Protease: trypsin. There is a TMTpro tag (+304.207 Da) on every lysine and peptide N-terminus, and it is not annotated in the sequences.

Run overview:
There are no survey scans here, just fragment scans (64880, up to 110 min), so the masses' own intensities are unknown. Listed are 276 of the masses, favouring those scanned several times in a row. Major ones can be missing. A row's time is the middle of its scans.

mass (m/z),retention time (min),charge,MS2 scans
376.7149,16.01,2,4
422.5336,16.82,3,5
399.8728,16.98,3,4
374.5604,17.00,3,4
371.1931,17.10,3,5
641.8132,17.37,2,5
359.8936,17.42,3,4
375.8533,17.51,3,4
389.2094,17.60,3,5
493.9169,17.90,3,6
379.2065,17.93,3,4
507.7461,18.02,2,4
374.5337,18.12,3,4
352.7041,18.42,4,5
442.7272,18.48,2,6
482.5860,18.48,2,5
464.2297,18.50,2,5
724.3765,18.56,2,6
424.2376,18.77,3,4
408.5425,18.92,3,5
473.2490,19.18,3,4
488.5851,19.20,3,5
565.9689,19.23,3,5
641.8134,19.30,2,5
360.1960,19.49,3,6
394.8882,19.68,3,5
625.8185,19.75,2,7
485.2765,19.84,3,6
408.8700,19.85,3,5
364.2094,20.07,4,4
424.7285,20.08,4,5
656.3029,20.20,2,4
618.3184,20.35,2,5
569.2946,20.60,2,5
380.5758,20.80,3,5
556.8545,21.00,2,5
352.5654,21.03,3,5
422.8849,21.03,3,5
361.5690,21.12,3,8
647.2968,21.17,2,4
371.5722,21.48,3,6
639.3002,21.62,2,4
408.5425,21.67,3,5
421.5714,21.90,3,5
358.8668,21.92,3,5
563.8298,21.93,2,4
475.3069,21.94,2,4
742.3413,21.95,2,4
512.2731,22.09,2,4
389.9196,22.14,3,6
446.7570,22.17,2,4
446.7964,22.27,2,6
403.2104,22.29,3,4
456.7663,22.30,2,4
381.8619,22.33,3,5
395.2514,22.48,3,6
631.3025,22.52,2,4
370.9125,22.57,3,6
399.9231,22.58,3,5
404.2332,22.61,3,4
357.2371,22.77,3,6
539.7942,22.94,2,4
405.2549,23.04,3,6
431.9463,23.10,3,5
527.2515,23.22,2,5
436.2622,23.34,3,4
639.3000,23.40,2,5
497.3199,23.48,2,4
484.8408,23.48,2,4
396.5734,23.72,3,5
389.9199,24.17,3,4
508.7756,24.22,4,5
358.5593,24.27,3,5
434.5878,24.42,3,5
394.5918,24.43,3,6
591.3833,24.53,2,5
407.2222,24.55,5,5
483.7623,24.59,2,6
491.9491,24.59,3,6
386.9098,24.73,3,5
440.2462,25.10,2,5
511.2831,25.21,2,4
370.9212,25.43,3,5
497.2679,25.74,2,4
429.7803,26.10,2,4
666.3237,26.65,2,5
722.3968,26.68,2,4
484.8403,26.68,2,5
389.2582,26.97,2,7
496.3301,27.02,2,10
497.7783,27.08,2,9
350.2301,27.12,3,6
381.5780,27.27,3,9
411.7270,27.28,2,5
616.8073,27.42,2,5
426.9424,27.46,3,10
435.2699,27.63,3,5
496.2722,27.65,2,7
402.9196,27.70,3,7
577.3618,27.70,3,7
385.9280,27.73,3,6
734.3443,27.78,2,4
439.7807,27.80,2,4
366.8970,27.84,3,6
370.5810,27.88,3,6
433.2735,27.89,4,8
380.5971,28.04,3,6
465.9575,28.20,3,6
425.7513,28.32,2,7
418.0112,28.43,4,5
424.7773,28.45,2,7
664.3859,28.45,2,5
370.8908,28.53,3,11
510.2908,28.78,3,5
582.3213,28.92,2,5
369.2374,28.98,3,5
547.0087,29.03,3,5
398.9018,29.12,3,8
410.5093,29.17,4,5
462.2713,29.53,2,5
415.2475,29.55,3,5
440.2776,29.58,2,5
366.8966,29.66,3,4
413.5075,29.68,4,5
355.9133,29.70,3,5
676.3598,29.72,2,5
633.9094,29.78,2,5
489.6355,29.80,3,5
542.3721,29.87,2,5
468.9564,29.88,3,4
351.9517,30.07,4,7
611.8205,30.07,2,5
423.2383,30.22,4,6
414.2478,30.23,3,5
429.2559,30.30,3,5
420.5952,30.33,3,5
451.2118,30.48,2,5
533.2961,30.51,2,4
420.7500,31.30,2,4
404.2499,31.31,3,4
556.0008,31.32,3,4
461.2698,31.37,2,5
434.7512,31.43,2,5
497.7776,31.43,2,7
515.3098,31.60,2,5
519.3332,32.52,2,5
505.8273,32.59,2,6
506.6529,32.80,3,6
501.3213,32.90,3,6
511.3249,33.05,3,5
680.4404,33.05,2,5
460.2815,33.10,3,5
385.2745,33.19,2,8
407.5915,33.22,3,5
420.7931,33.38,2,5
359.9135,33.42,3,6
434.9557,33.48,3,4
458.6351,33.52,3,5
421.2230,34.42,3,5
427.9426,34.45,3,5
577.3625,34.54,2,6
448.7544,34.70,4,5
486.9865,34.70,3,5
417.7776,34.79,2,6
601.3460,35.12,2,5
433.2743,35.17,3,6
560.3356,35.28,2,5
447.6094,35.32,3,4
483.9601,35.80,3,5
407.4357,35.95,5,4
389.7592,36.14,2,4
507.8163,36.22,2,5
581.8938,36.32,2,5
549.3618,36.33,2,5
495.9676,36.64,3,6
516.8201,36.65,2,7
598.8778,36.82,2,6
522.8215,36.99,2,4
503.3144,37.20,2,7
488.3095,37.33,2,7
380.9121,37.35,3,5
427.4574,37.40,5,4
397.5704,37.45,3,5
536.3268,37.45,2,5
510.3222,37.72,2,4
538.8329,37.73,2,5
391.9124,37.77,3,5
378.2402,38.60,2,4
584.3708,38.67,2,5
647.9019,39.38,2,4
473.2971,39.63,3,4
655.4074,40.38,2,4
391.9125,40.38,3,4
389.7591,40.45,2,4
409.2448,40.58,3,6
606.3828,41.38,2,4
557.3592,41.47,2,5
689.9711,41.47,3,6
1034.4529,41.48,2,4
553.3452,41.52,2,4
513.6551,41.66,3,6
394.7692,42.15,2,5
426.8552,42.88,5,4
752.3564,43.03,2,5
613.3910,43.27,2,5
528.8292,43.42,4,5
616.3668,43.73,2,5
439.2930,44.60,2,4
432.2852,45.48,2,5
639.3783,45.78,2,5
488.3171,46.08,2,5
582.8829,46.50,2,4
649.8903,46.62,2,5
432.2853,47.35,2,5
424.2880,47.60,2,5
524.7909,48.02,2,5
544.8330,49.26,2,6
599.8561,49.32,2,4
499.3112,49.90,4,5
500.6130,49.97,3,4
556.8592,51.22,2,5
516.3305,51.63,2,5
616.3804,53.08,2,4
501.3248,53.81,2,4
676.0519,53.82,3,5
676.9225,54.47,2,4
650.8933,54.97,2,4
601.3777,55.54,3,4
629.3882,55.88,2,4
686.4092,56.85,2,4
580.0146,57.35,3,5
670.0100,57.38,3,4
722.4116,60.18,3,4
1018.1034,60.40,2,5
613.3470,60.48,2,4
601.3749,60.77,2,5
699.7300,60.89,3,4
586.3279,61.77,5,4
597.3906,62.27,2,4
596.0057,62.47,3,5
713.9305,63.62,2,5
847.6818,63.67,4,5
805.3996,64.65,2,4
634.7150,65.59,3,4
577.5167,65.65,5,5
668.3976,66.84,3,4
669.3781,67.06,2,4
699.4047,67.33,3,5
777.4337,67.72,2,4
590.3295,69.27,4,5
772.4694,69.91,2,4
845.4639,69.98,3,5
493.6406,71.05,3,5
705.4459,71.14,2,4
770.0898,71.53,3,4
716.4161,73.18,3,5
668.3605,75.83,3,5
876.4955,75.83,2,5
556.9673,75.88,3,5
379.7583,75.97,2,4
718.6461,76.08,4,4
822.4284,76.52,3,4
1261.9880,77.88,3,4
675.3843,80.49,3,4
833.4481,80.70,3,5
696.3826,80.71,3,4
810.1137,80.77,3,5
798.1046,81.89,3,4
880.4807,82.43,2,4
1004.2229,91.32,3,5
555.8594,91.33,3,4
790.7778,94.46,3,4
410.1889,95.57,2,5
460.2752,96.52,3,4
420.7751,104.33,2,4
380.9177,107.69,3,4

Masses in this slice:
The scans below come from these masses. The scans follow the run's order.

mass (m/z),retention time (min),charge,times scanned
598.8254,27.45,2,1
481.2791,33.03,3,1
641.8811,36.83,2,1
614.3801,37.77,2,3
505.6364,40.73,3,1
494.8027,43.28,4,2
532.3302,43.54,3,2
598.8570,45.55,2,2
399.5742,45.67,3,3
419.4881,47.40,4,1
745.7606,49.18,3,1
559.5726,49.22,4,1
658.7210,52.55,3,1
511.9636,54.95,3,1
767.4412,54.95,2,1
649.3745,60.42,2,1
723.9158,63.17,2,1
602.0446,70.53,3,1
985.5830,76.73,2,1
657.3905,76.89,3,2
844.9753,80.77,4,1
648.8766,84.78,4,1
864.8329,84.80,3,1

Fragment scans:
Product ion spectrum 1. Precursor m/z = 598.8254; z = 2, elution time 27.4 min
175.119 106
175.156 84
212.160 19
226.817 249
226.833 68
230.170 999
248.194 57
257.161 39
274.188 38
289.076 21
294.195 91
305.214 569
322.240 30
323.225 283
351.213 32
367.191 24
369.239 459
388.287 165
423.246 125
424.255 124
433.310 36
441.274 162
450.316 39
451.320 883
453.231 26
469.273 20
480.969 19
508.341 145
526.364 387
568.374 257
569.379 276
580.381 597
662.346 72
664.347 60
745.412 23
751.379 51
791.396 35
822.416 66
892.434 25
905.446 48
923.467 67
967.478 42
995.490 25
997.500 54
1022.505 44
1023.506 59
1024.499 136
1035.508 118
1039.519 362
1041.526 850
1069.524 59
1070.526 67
Possible peptides:
1. TEESATVR - 90%
Peak annotations: 175.119 -> y1, 257.161 -> y2-NH3, 274.188 -> y2, 305.214 -> cleaved tag, 662.346 -> y6, 664.347 -> b3, 751.379 -> b4, 791.396 -> y7, 822.416 -> b5, 905.446 -> b6-H2O, 923.467 -> b6

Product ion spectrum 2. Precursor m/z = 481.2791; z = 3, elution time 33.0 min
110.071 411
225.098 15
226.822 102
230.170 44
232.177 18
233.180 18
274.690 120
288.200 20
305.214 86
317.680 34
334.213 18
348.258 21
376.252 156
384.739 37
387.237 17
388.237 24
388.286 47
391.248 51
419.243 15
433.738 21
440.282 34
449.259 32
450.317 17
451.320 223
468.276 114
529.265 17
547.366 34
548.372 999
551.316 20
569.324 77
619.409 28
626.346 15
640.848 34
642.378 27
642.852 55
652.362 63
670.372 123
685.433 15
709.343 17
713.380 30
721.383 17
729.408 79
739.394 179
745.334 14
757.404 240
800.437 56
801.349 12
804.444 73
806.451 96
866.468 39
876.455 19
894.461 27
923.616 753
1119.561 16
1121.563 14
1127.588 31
Possible peptides:
1. YTTSHPK - 99%
Peak annotations: 110.071 -> Imm-H, 225.098 -> internal-SH, 274.690 -> y2^2+, 305.214 -> cleaved tag, 440.282 -> a1, 451.320 -> y1, 468.276 -> b1, 548.372 -> y2, 551.316 -> b2-H2O, 569.324 -> b2, 642.378 -> a3, 652.362 -> b3-H2O, 670.372 -> b3, 685.433 -> y3, 729.408 -> a4, 739.394 -> b4-H2O, 757.404 -> b4, 866.468 -> a5, 876.455 -> b5-H2O, 894.461 -> b5

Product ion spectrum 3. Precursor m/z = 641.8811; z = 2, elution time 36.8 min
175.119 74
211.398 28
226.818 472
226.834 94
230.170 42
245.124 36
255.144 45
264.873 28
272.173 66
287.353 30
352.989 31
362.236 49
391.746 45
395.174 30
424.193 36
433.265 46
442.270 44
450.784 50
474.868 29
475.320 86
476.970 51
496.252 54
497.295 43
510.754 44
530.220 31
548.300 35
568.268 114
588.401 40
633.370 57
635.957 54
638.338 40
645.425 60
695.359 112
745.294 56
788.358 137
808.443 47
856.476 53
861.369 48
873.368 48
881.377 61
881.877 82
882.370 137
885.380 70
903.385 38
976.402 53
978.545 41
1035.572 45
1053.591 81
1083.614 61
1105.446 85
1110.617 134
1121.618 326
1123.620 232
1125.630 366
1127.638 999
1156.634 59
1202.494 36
Possible peptides:
1. GLIGHTQPR - 99%
Peak annotations: 175.119 -> y1, 255.144 -> y2-NH3, 272.173 -> y2, 362.236 -> b1, 391.746 -> b5^2+, 433.265 -> b6-H2O^2+, 442.270 -> b6^2+, 475.320 -> b2, 497.295 -> b7-H2O^2+, 588.401 -> b3, 633.370 -> p-NH3^2+, 638.338 -> y5, 645.425 -> b4, 695.359 -> y6, 808.443 -> y7

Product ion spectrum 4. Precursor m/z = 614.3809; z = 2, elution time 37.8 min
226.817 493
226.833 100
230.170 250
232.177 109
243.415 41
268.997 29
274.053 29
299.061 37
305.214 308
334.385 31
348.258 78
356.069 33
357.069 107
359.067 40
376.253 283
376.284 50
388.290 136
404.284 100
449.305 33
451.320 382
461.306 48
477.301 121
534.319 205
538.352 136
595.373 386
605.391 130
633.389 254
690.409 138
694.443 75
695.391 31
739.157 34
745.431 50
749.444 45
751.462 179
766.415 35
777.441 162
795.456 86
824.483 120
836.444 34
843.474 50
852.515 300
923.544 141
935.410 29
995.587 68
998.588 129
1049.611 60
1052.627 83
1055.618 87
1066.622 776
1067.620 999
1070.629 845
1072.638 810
Possible peptides:
1. ATGVGSK - 99%
Peak annotations: 305.214 -> cleaved tag, 348.258 -> a1, 376.253 -> b1, 449.305 -> a2, 451.320 -> y1, 477.301 -> b2, 534.319 -> b3, 538.352 -> y2, 595.373 -> y3, 605.391 -> a4, 633.389 -> b4, 690.409 -> b5, 694.443 -> y4, 749.444 -> a6, 751.462 -> y5, 777.441 -> b6, 852.515 -> y6

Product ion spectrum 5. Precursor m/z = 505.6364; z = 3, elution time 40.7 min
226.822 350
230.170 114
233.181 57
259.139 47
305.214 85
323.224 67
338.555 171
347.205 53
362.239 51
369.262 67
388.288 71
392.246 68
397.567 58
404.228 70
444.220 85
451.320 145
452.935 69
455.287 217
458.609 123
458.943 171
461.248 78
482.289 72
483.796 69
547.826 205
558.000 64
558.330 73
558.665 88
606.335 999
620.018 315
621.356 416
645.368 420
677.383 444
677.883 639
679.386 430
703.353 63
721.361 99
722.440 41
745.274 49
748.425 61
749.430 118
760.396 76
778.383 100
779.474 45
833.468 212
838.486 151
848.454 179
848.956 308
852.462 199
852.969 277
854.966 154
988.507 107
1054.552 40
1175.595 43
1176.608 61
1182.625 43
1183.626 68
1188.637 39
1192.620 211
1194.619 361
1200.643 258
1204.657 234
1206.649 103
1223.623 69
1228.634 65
Possible peptides:
1. KGN(+0.98)GQFVR - 99%
Peak annotations: 305.214 -> cleaved tag, 369.262 -> b1^2+, 404.228 -> y3-NH3, 455.287 -> b3^2+, 483.796 -> b4^2+, 547.826 -> b5^2+, 606.335 -> y5, 621.356 -> b6^2+, 721.361 -> y6, 778.383 -> y7

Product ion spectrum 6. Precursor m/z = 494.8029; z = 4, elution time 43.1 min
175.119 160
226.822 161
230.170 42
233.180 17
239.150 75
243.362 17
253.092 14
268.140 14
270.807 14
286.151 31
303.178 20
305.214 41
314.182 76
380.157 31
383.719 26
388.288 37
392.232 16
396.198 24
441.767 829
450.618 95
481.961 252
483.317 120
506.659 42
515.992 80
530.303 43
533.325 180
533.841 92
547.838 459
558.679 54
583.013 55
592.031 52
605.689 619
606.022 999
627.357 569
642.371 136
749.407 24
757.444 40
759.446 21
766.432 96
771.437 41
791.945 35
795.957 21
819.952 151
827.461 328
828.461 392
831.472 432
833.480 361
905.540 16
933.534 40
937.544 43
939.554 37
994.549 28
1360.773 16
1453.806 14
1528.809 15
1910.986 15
Possible peptides:
1. IDKEVRPVQQR - 99%
Peak annotations: 175.119 -> y1, 286.151 -> y2-NH3, 303.178 -> y2, 305.214 -> cleaved tag, 314.182 -> y5^2+, 383.719 -> y6-NH3^2+, 392.232 -> y6^2+, 441.767 -> y7^2+, 450.618 -> b6^3+, 481.961 -> y9^3+, 483.317 -> b3^2+, 515.992 -> b8^3+, 530.303 -> y4, 533.325 -> b2, 547.838 -> b4^2+, 558.679 -> b9^3+, 627.357 -> y5, 766.432 -> y6-NH3, 771.437 -> y10-NH3^2+, 994.549 -> y8-NH3

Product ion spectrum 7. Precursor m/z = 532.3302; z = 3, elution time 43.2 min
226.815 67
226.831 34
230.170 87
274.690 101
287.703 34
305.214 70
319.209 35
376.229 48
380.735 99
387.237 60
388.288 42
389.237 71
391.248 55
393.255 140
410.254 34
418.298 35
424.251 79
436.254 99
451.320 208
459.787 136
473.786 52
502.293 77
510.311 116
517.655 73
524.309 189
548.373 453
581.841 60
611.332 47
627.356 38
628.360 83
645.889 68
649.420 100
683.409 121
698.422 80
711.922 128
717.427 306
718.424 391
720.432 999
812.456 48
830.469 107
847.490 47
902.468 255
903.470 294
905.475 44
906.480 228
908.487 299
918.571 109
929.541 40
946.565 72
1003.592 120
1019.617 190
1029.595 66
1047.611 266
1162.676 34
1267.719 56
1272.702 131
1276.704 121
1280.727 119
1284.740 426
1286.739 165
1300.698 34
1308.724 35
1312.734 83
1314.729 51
Possible peptides:
1. IRGESVTPK - 99%
Peak annotations: 274.690 -> y2^2+, 287.703 -> b2^2+, 305.214 -> cleaved tag, 380.735 -> b4^2+, 418.298 -> b1, 424.251 -> b5^2+, 451.320 -> y1, 473.786 -> b6^2+, 502.293 -> y7-H2O^2+, 524.309 -> b7^2+, 548.373 -> y2, 649.420 -> y3, 830.469 -> b5-NH3, 847.490 -> b5, 918.571 -> a6, 929.541 -> b6-NH3, 946.565 -> b6, 1019.617 -> a7, 1029.595 -> b7-H2O, 1047.611 -> b7

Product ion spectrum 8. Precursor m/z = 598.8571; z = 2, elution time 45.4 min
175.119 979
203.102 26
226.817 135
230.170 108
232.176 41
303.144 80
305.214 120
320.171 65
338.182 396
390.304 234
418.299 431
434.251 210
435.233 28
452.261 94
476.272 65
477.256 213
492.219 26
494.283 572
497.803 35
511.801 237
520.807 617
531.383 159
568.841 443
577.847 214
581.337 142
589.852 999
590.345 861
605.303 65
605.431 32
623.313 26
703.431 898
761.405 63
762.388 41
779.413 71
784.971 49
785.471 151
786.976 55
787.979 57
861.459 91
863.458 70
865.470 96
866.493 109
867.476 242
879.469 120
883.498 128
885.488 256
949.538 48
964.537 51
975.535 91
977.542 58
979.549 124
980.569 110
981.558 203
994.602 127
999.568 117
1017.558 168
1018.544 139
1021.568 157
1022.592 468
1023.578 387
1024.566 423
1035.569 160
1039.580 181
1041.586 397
Possible peptides:
1. IIGDYRR - 95%
Peak annotations: 175.119 -> y1, 305.214 -> cleaved tag, 320.171 -> internal-YR, 390.304 -> a1, 418.299 -> b1, 476.272 -> y3-H2O, 477.256 -> y3-NH3, 492.219 -> internal-GDYR, 494.283 -> y3, 511.801 -> b6^2+, 531.383 -> b2, 589.852 -> p-H2O^2+, 590.345 -> p-NH3^2+, 703.431 -> b4, 761.405 -> y6-H2O, 762.388 -> y6-NH3, 779.413 -> y6, 866.493 -> b5, 994.602 -> a6, 1022.592 -> b6

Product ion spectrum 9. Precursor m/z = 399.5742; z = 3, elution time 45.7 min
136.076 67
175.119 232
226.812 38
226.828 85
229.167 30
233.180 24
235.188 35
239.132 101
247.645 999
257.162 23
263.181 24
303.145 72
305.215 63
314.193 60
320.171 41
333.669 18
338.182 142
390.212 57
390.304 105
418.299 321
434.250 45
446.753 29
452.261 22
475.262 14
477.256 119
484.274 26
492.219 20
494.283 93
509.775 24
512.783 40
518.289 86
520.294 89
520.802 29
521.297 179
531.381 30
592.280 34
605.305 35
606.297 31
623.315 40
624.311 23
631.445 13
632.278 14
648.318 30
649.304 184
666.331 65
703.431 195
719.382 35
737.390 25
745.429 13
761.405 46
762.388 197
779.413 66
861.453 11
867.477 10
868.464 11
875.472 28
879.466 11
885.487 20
Same neutral mass as scan 8, in a different charge state and at about the same time. The peaks in common include scan 8's b1, b2, b4, y1, y3 and y6.
Possible peptides:
1. IIGDYRR - 90%
Peak annotations: 136.076 -> Imm-Y, 175.119 -> y1, 239.132 -> y3-NH3^2+, 247.645 -> y3^2+, 305.215 -> cleaved tag, 314.193 -> y2-NH3, 320.171 -> internal-YR, 333.669 -> y5^2+, 390.212 -> y6^2+, 390.304 -> a1, 418.299 -> b1, 477.256 -> y3-NH3, 492.219 -> internal-GDYR, 494.283 -> y3, 531.381 -> b2, 592.280 -> y4-NH3, 648.318 -> y5-H2O, 649.304 -> y5-NH3, 666.331 -> y5, 703.431 -> b4, 761.405 -> y6-H2O, 762.388 -> y6-NH3, 779.413 -> y6

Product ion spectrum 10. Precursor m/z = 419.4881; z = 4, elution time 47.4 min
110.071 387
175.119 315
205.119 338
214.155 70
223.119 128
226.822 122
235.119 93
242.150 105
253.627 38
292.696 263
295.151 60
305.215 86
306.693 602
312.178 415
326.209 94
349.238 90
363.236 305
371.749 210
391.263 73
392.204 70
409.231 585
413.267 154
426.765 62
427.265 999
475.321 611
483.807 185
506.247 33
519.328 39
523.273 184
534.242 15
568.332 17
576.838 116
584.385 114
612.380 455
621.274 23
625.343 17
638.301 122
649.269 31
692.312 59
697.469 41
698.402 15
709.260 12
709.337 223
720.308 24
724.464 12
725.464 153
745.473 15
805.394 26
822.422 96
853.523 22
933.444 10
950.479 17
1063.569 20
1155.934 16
Possible peptides:
1. IGHLQIADNPHR - 99%
Peak annotations: 110.071 -> Imm-H, 175.119 -> y1, 205.119 -> y3^2+, 214.155 -> internal-LQ-CO, 235.119 -> internal-PH, 242.150 -> internal-LQ, 253.627 -> y4-NH3^2+, 295.151 -> y2-NH3, 305.215 -> cleaved tag, 306.693 -> b3^2+, 312.178 -> y2, 363.236 -> b4^2+, 392.204 -> y3-NH3, 409.231 -> y3, 427.265 -> b5^2+, 475.321 -> b2, 483.807 -> b6^2+, 506.247 -> y4-NH3, 519.328 -> b7^2+, 523.273 -> y4, 568.332 -> b8-NH3^2+, 576.838 -> b8^2+, 584.385 -> a3, 612.380 -> b3, 621.274 -> y5-NH3, 625.343 -> b9-NH3^2+, 638.301 -> y5, 692.312 -> y6-NH3, 697.469 -> a4, 709.337 -> y6, 725.464 -> b4, 805.394 -> y7-NH3, 822.422 -> y7, 853.523 -> b5, 950.479 -> y8, 1063.569 -> y9

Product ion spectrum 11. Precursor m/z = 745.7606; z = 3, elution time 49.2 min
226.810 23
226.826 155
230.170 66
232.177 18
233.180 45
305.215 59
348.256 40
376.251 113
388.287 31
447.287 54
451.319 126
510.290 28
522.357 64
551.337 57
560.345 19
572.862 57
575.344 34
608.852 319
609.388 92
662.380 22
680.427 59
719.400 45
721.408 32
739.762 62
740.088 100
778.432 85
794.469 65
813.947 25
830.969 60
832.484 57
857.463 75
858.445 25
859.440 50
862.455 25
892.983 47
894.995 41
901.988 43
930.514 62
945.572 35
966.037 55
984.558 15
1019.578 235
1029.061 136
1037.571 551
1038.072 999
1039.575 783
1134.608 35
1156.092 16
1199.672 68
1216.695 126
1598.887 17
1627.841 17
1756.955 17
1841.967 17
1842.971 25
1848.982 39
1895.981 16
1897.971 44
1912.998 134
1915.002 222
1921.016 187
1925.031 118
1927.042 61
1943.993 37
Possible peptides:
1. AAQSGLLRDPQNASAK - 99%
Peak annotations: 305.215 -> cleaved tag, 348.256 -> a1, 376.251 -> b1, 447.287 -> b2, 451.319 -> y1, 510.290 -> y7^2+, 522.357 -> y2, 551.337 -> b8^2+, 575.344 -> b3, 608.852 -> b9^2+, 609.388 -> y3, 662.380 -> b4, 680.427 -> y4, 719.400 -> b5, 721.408 -> b11^2+, 739.762 -> p-H2O^3+, 740.088 -> p-NH3^3+, 778.432 -> b12^2+, 794.469 -> y5, 813.947 -> b13^2+, 830.969 -> y13^2+, 832.484 -> b6, 857.463 -> b14^2+, 892.983 -> b15^2+, 894.995 -> y14^2+, 930.514 -> y15^2+, 945.572 -> b7, 1019.578 -> y7, 1134.608 -> y8, 1199.672 -> b9-NH3, 1216.695 -> b9

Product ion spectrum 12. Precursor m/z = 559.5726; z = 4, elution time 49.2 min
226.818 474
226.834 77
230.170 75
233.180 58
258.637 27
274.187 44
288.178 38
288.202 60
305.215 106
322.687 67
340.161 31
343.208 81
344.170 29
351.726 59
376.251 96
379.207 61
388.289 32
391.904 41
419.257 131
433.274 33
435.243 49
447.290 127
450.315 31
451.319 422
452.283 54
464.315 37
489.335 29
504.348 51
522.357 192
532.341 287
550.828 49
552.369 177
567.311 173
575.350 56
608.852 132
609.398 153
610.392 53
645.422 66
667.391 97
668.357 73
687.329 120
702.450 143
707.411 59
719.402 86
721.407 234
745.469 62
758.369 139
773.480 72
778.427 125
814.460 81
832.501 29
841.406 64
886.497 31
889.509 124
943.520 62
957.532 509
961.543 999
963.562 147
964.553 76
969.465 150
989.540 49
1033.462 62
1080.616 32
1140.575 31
Same neutral mass as scan 11, in a different charge state and at about the same time. Shared peaks include that scan's b2, b3, b5, b9^2+, b11^2+, b12^2+, y1 and y2.
Possible peptides:
1. AAQSGLLRDPQNASAK - 99%
Peak annotations: 305.215 -> cleaved tag, 340.161 -> internal-PQN, 376.251 -> b1, 447.290 -> b2, 451.319 -> y1, 504.348 -> y2-H2O, 522.357 -> y2, 575.350 -> b3, 608.852 -> b9^2+, 719.402 -> b5, 721.407 -> b11^2+, 778.427 -> b12^2+
Apparently also in the isolation window: NIIGAM(+15.99)AGNHGFR, charge 3, m/z 559.97; its peaks: 379.207 -> y3, 532.341 -> b2, 645.422 -> b3, 687.329 -> y6, 702.450 -> b4, 758.369 -> y7, 773.480 -> b5, 1033.462 -> y10

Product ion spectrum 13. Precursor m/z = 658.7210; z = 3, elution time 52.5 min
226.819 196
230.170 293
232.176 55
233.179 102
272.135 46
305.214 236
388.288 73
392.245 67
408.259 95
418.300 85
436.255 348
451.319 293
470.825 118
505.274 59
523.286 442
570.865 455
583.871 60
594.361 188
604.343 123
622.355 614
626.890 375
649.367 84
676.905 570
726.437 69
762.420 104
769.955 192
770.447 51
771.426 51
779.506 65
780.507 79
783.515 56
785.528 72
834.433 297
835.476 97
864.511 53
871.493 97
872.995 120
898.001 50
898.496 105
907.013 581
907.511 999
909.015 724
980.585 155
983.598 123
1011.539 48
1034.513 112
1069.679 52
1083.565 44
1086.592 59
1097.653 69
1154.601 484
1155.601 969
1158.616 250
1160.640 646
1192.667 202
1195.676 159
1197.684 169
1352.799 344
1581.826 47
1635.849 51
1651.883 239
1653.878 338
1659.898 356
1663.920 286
Possible peptides:
1. MSVPDAEGKK - 99%
Peak annotations: 305.214 -> cleaved tag, 408.259 -> a1, 436.255 -> b1, 451.319 -> y1, 470.825 -> y3^2+, 505.274 -> b2-H2O, 523.286 -> b2, 570.865 -> y5^2+, 594.361 -> a3, 604.343 -> b3-H2O, 622.355 -> b3, 676.905 -> y7^2+, 726.437 -> y8^2+, 762.420 -> b9^2+, 769.955 -> y9^2+, 834.433 -> b5, 1034.513 -> b7, 1069.679 -> y4, 1352.799 -> y7

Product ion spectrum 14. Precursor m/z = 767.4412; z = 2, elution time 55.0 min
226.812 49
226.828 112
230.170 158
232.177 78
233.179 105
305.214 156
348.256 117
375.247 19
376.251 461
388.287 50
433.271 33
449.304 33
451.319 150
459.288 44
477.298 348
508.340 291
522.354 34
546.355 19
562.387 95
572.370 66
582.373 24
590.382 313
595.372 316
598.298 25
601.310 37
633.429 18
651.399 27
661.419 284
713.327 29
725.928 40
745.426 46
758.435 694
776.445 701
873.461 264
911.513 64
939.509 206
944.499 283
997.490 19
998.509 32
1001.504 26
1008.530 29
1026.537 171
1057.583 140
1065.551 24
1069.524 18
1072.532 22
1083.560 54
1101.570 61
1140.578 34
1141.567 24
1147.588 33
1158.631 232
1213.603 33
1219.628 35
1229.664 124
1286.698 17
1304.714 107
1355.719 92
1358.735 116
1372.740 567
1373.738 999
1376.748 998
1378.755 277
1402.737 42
Possible peptides:
1. ATLADYSGK - 99%
Peak annotations: 305.214 -> cleaved tag, 348.256 -> a1, 376.251 -> b1, 449.304 -> a2, 451.319 -> y1, 459.288 -> b2-H2O, 477.298 -> b2, 508.340 -> y2, 562.387 -> a3, 572.370 -> b3-H2O, 590.382 -> b3, 595.372 -> y3, 661.419 -> b4, 758.435 -> y4, 776.445 -> b5, 873.461 -> y5, 911.513 -> a6, 939.509 -> b6, 944.499 -> y6, 1008.530 -> b7-H2O, 1026.537 -> b7, 1057.583 -> y7, 1065.551 -> b8-H2O, 1083.560 -> b8, 1158.631 -> y8

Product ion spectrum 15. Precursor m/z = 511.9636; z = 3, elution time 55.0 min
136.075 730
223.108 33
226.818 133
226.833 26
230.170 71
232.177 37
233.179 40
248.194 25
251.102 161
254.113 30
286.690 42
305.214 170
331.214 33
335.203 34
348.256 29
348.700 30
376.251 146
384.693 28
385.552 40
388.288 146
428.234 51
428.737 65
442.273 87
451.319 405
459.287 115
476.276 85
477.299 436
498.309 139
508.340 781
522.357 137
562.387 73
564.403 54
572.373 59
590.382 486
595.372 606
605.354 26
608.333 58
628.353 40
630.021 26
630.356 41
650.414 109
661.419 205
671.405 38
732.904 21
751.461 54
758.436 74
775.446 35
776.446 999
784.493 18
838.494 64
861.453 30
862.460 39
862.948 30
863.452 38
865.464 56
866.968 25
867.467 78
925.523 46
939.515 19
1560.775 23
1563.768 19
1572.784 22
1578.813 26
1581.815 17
Same neutral mass as scan 14, in a different charge state and at about the same time. Shared peaks include that scan's b3, b4, b5, b6, y1, y2, y3 and y4.
Possible peptides:
1. ATLADYSGK - 99%
Peak annotations: 136.075 -> Imm-Y, 223.108 -> internal-YS-CO, 251.102 -> internal-YS, 305.214 -> cleaved tag, 348.256 -> a1, 376.251 -> b1, 428.234 -> y5-H2O^2+, 451.319 -> y1, 459.287 -> b2-H2O, 477.299 -> b2, 508.340 -> y2, 562.387 -> a3, 572.373 -> b3-H2O, 590.382 -> b3, 595.372 -> y3, 661.419 -> b4, 758.436 -> y4, 776.446 -> b5, 939.515 -> b6

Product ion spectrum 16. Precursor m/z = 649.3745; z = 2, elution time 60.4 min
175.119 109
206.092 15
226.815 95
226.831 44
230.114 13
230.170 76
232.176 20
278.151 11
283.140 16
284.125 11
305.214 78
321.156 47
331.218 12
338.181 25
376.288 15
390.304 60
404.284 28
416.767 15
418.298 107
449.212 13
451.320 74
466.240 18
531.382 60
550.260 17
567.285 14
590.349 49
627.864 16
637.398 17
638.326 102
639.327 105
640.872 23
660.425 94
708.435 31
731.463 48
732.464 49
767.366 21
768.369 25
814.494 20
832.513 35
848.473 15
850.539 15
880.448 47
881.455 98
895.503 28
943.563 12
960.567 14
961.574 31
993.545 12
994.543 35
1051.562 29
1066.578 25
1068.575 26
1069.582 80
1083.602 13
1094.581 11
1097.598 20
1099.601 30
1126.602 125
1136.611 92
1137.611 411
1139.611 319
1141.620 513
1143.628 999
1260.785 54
Possible peptides:
1. LLEATQYR - 99%
Peak annotations: 175.119 -> y1, 305.214 -> cleaved tag, 321.156 -> y2-NH3, 338.181 -> y2, 390.304 -> a1, 418.298 -> b1, 449.212 -> y3-NH3, 466.240 -> y3, 531.382 -> b2, 550.260 -> y4-NH3, 567.285 -> y4, 638.326 -> y5, 660.425 -> b3, 731.463 -> b4, 767.366 -> y6, 814.494 -> b5-H2O, 832.513 -> b5, 880.448 -> y7, 960.567 -> b6

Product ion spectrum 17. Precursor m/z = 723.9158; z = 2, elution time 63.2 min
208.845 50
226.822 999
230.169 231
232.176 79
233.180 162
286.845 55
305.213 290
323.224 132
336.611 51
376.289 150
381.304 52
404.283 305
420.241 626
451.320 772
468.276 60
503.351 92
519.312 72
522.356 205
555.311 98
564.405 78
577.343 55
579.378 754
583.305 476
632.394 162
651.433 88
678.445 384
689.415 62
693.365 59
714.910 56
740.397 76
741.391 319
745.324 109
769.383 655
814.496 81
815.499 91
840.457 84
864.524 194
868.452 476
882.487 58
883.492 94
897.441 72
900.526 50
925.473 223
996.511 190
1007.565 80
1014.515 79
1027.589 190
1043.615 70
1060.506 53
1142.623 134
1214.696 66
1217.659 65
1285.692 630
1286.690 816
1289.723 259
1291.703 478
Possible peptides:
1. DYWVGAK - 99%
Peak annotations: 305.213 -> cleaved tag, 420.241 -> b1, 451.320 -> y1, 522.356 -> y2, 555.311 -> a2, 579.378 -> y3, 583.305 -> b2, 678.445 -> y4, 714.910 -> p-H2O^2+, 741.391 -> a3, 769.383 -> b3, 840.457 -> a4, 864.524 -> y5, 868.452 -> b4, 925.473 -> b5, 996.511 -> b6, 1027.589 -> y6

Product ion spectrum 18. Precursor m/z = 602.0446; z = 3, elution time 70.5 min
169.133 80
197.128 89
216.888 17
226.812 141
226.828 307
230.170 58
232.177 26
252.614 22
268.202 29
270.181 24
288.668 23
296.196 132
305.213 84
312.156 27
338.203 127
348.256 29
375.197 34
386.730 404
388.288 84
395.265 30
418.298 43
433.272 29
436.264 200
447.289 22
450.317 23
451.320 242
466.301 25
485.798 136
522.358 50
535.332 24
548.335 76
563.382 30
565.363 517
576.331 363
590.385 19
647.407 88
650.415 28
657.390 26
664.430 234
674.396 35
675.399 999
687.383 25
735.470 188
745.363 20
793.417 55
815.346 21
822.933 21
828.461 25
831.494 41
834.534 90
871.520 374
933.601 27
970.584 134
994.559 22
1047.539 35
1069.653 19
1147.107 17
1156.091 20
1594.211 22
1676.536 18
Possible peptides:
1. AAQ(+0.98)VPVVVAVNK - 99%
Peak annotations: 169.133 -> internal-VP-CO, 197.128 -> internal-VP, 270.181 -> internal-VVA, 296.196 -> internal-VPV, 305.213 -> cleaved tag, 348.256 -> a1, 395.265 -> internal-VPVV, 447.289 -> b2, 451.320 -> y1, 466.301 -> internal-PVVVA, 548.335 -> a3, 565.363 -> y2, 576.331 -> b3, 647.407 -> y3-NH3, 657.390 -> b4-H2O, 664.430 -> y3, 675.399 -> b4, 735.470 -> y4, 834.534 -> y5, 871.520 -> b6, 933.601 -> y6, 970.584 -> b7, 1069.653 -> b8

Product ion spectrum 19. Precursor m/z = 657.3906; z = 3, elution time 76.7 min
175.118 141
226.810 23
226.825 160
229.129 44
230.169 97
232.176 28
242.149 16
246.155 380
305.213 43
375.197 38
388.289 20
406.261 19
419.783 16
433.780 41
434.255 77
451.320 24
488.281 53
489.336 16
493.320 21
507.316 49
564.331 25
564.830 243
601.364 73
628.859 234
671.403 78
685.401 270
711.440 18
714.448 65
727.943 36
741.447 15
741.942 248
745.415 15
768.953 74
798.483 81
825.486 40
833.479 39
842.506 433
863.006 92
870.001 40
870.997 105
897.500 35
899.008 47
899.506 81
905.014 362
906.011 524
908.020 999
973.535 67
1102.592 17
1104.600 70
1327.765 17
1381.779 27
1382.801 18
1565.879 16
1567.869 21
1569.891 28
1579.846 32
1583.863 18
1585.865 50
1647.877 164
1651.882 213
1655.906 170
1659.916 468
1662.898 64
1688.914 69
Possible peptides:
1. EKFDQLLLEAR - 99%
Peak annotations: 175.118 -> y1, 229.129 -> y2-NH3, 246.155 -> y2, 305.213 -> cleaved tag, 375.197 -> y3, 406.261 -> a1, 433.780 -> b2^2+, 434.255 -> b1, 488.281 -> y4, 507.316 -> b3^2+, 564.830 -> b4^2+, 601.364 -> y5, 628.859 -> b5^2+, 685.401 -> b6^2+, 714.448 -> y6, 741.942 -> b7^2+, 768.953 -> y10^2+, 798.483 -> b8^2+, 825.486 -> y7-NH3, 842.506 -> y7, 863.006 -> b9^2+, 1104.600 -> y9

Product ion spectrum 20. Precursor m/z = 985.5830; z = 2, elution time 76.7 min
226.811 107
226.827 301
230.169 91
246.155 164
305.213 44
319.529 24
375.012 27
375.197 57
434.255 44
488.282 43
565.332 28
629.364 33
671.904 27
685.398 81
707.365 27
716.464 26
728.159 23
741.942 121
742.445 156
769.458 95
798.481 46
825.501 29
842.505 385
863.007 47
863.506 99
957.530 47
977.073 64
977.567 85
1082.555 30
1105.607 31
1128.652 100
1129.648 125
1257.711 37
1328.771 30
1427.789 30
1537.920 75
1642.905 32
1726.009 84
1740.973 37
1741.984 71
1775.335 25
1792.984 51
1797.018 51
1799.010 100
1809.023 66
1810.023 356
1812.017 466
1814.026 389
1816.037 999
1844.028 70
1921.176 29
Same neutral mass as scan 19, in a different charge state and at about the same time. Recurring here: that scan's b6^2+, b7^2+, b8^2+, b9^2+, y2, y3, y4 and y7.
Possible peptides:
1. EKFDQLLLEAR - 99%
Peak annotations: 246.155 -> y2, 305.213 -> cleaved tag, 375.197 -> y3, 434.255 -> b1, 488.282 -> y4, 685.398 -> b6^2+, 741.942 -> b7^2+, 742.445 -> b7^2+ M+1, 798.481 -> b8^2+, 842.505 -> y7, 863.007 -> b9^2+, 957.530 -> y8, 977.073 -> p-NH3^2+, 977.567 -> p-NH3^2+ M+1, 1128.652 -> b4, 1129.648 -> b4 M+1

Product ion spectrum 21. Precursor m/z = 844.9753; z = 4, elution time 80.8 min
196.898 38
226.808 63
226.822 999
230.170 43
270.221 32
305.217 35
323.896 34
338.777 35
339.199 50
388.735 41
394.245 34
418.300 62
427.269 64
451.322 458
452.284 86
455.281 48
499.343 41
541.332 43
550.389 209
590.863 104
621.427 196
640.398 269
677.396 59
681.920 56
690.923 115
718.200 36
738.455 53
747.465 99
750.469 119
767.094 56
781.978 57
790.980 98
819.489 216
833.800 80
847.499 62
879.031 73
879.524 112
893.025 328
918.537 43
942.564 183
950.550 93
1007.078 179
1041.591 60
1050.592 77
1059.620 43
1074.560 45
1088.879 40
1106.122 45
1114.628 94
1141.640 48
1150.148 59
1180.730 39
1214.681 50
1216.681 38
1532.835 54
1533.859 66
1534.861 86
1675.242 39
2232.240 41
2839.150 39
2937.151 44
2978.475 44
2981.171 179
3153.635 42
Possible peptides:
1. TDQKVVTLSGFVESQAQAEEAVK - 99%
Peak annotations: 305.217 -> cleaved tag, 451.322 -> y1, 541.332 -> b4^2+, 550.389 -> y2, 590.863 -> b5^2+, 621.427 -> y3, 640.398 -> b6^2+, 681.920 -> b7-H2O^2+, 690.923 -> b7^2+, 738.455 -> b8-H2O^2+, 747.465 -> b8^2+, 750.469 -> y4, 781.978 -> b9-H2O^2+, 790.980 -> b9^2+, 819.489 -> b10^2+, 893.025 -> b11^2+, 942.564 -> b12^2+, 950.550 -> y6, 1007.078 -> b13^2+, 1041.591 -> b14-H2O^2+, 1050.592 -> b14^2+, 1106.122 -> b15-NH3^2+, 1114.628 -> b15^2+, 1141.640 -> b16-NH3^2+, 1150.148 -> b16^2+, 1180.730 -> b5

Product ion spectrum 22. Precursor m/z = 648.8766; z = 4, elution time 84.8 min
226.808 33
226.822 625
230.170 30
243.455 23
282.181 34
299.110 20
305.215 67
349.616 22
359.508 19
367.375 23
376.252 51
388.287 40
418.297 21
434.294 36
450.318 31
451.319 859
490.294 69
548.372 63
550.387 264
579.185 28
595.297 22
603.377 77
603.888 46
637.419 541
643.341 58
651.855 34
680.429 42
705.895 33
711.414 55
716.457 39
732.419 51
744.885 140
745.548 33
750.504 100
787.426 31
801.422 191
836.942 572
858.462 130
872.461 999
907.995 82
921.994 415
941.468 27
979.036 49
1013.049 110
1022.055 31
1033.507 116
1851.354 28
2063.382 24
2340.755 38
Possible peptides:
1. ANLEGEDIREGLAAVISVK - 99%
Peak annotations: 305.215 -> cleaved tag, 376.252 -> b1, 434.294 -> y1-NH3, 451.319 -> y1, 490.294 -> b2, 550.387 -> y2, 603.377 -> b3, 637.419 -> y3, 643.341 -> b9-NH3^2+, 651.855 -> b9^2+, 732.419 -> b4, 744.885 -> b11^2+, 750.504 -> y4, 801.422 -> b12^2+, 836.942 -> b13^2+, 872.461 -> b14^2+, 921.994 -> b15^2+, 1013.049 -> b17-H2O^2+, 1022.055 -> b17^2+, 1033.507 -> b7

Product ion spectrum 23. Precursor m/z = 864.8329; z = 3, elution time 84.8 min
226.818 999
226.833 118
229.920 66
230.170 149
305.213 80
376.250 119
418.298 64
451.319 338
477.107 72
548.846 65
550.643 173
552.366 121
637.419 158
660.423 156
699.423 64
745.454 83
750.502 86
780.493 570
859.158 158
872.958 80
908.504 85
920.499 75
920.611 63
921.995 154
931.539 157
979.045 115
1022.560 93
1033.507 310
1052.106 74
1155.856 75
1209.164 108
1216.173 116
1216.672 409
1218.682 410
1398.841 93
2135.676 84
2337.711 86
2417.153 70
Same neutral mass as scan 22, at another charge and at about the same time. The peaks in common include scan 22's b1, b7, b15^2+, y1, y3 and y4.
Possible peptides:
1. ANLEGEDIREGLAAVISVK - 90%
Peak annotations: 305.213 -> cleaved tag, 376.250 -> b1, 451.319 -> y1, 637.419 -> y3, 750.502 -> y4, 780.493 -> y12^2+, 859.158 -> p-NH3^3+, 920.611 -> y6, 921.995 -> b15^2+, 1033.507 -> b7, 1052.106 -> y17^2+

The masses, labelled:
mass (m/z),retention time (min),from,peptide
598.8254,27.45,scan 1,TEESATVR
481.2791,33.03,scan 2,YTTSHPK
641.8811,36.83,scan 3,GLIGHTQPR
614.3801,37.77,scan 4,ATGVGSK
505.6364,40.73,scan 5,KGN(+0.98)GQFVR
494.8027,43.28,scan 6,IDKEVRPVQQR
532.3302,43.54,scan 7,IRGESVTPK
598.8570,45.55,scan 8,IIGDYRR
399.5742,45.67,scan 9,IIGDYRR
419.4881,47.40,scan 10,IGHLQIADNPHR
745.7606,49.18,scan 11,AAQSGLLRDPQNASAK
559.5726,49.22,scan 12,AAQSGLLRDPQNASAK
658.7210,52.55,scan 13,MSVPDAEGKK
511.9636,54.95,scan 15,ATLADYSGK
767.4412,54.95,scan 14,ATLADYSGK
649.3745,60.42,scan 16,LLEATQYR
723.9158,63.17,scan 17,DYWVGAK
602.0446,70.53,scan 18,AAQ(+0.98)VPVVVAVNK
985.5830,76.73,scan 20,EKFDQLLLEAR
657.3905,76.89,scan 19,EKFDQLLLEAR
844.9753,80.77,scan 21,TDQKVVTLSGFVESQAQAEEAVK
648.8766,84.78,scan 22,ANLEGEDIREGLAAVISVK
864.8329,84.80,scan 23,ANLEGEDIREGLAAVISVK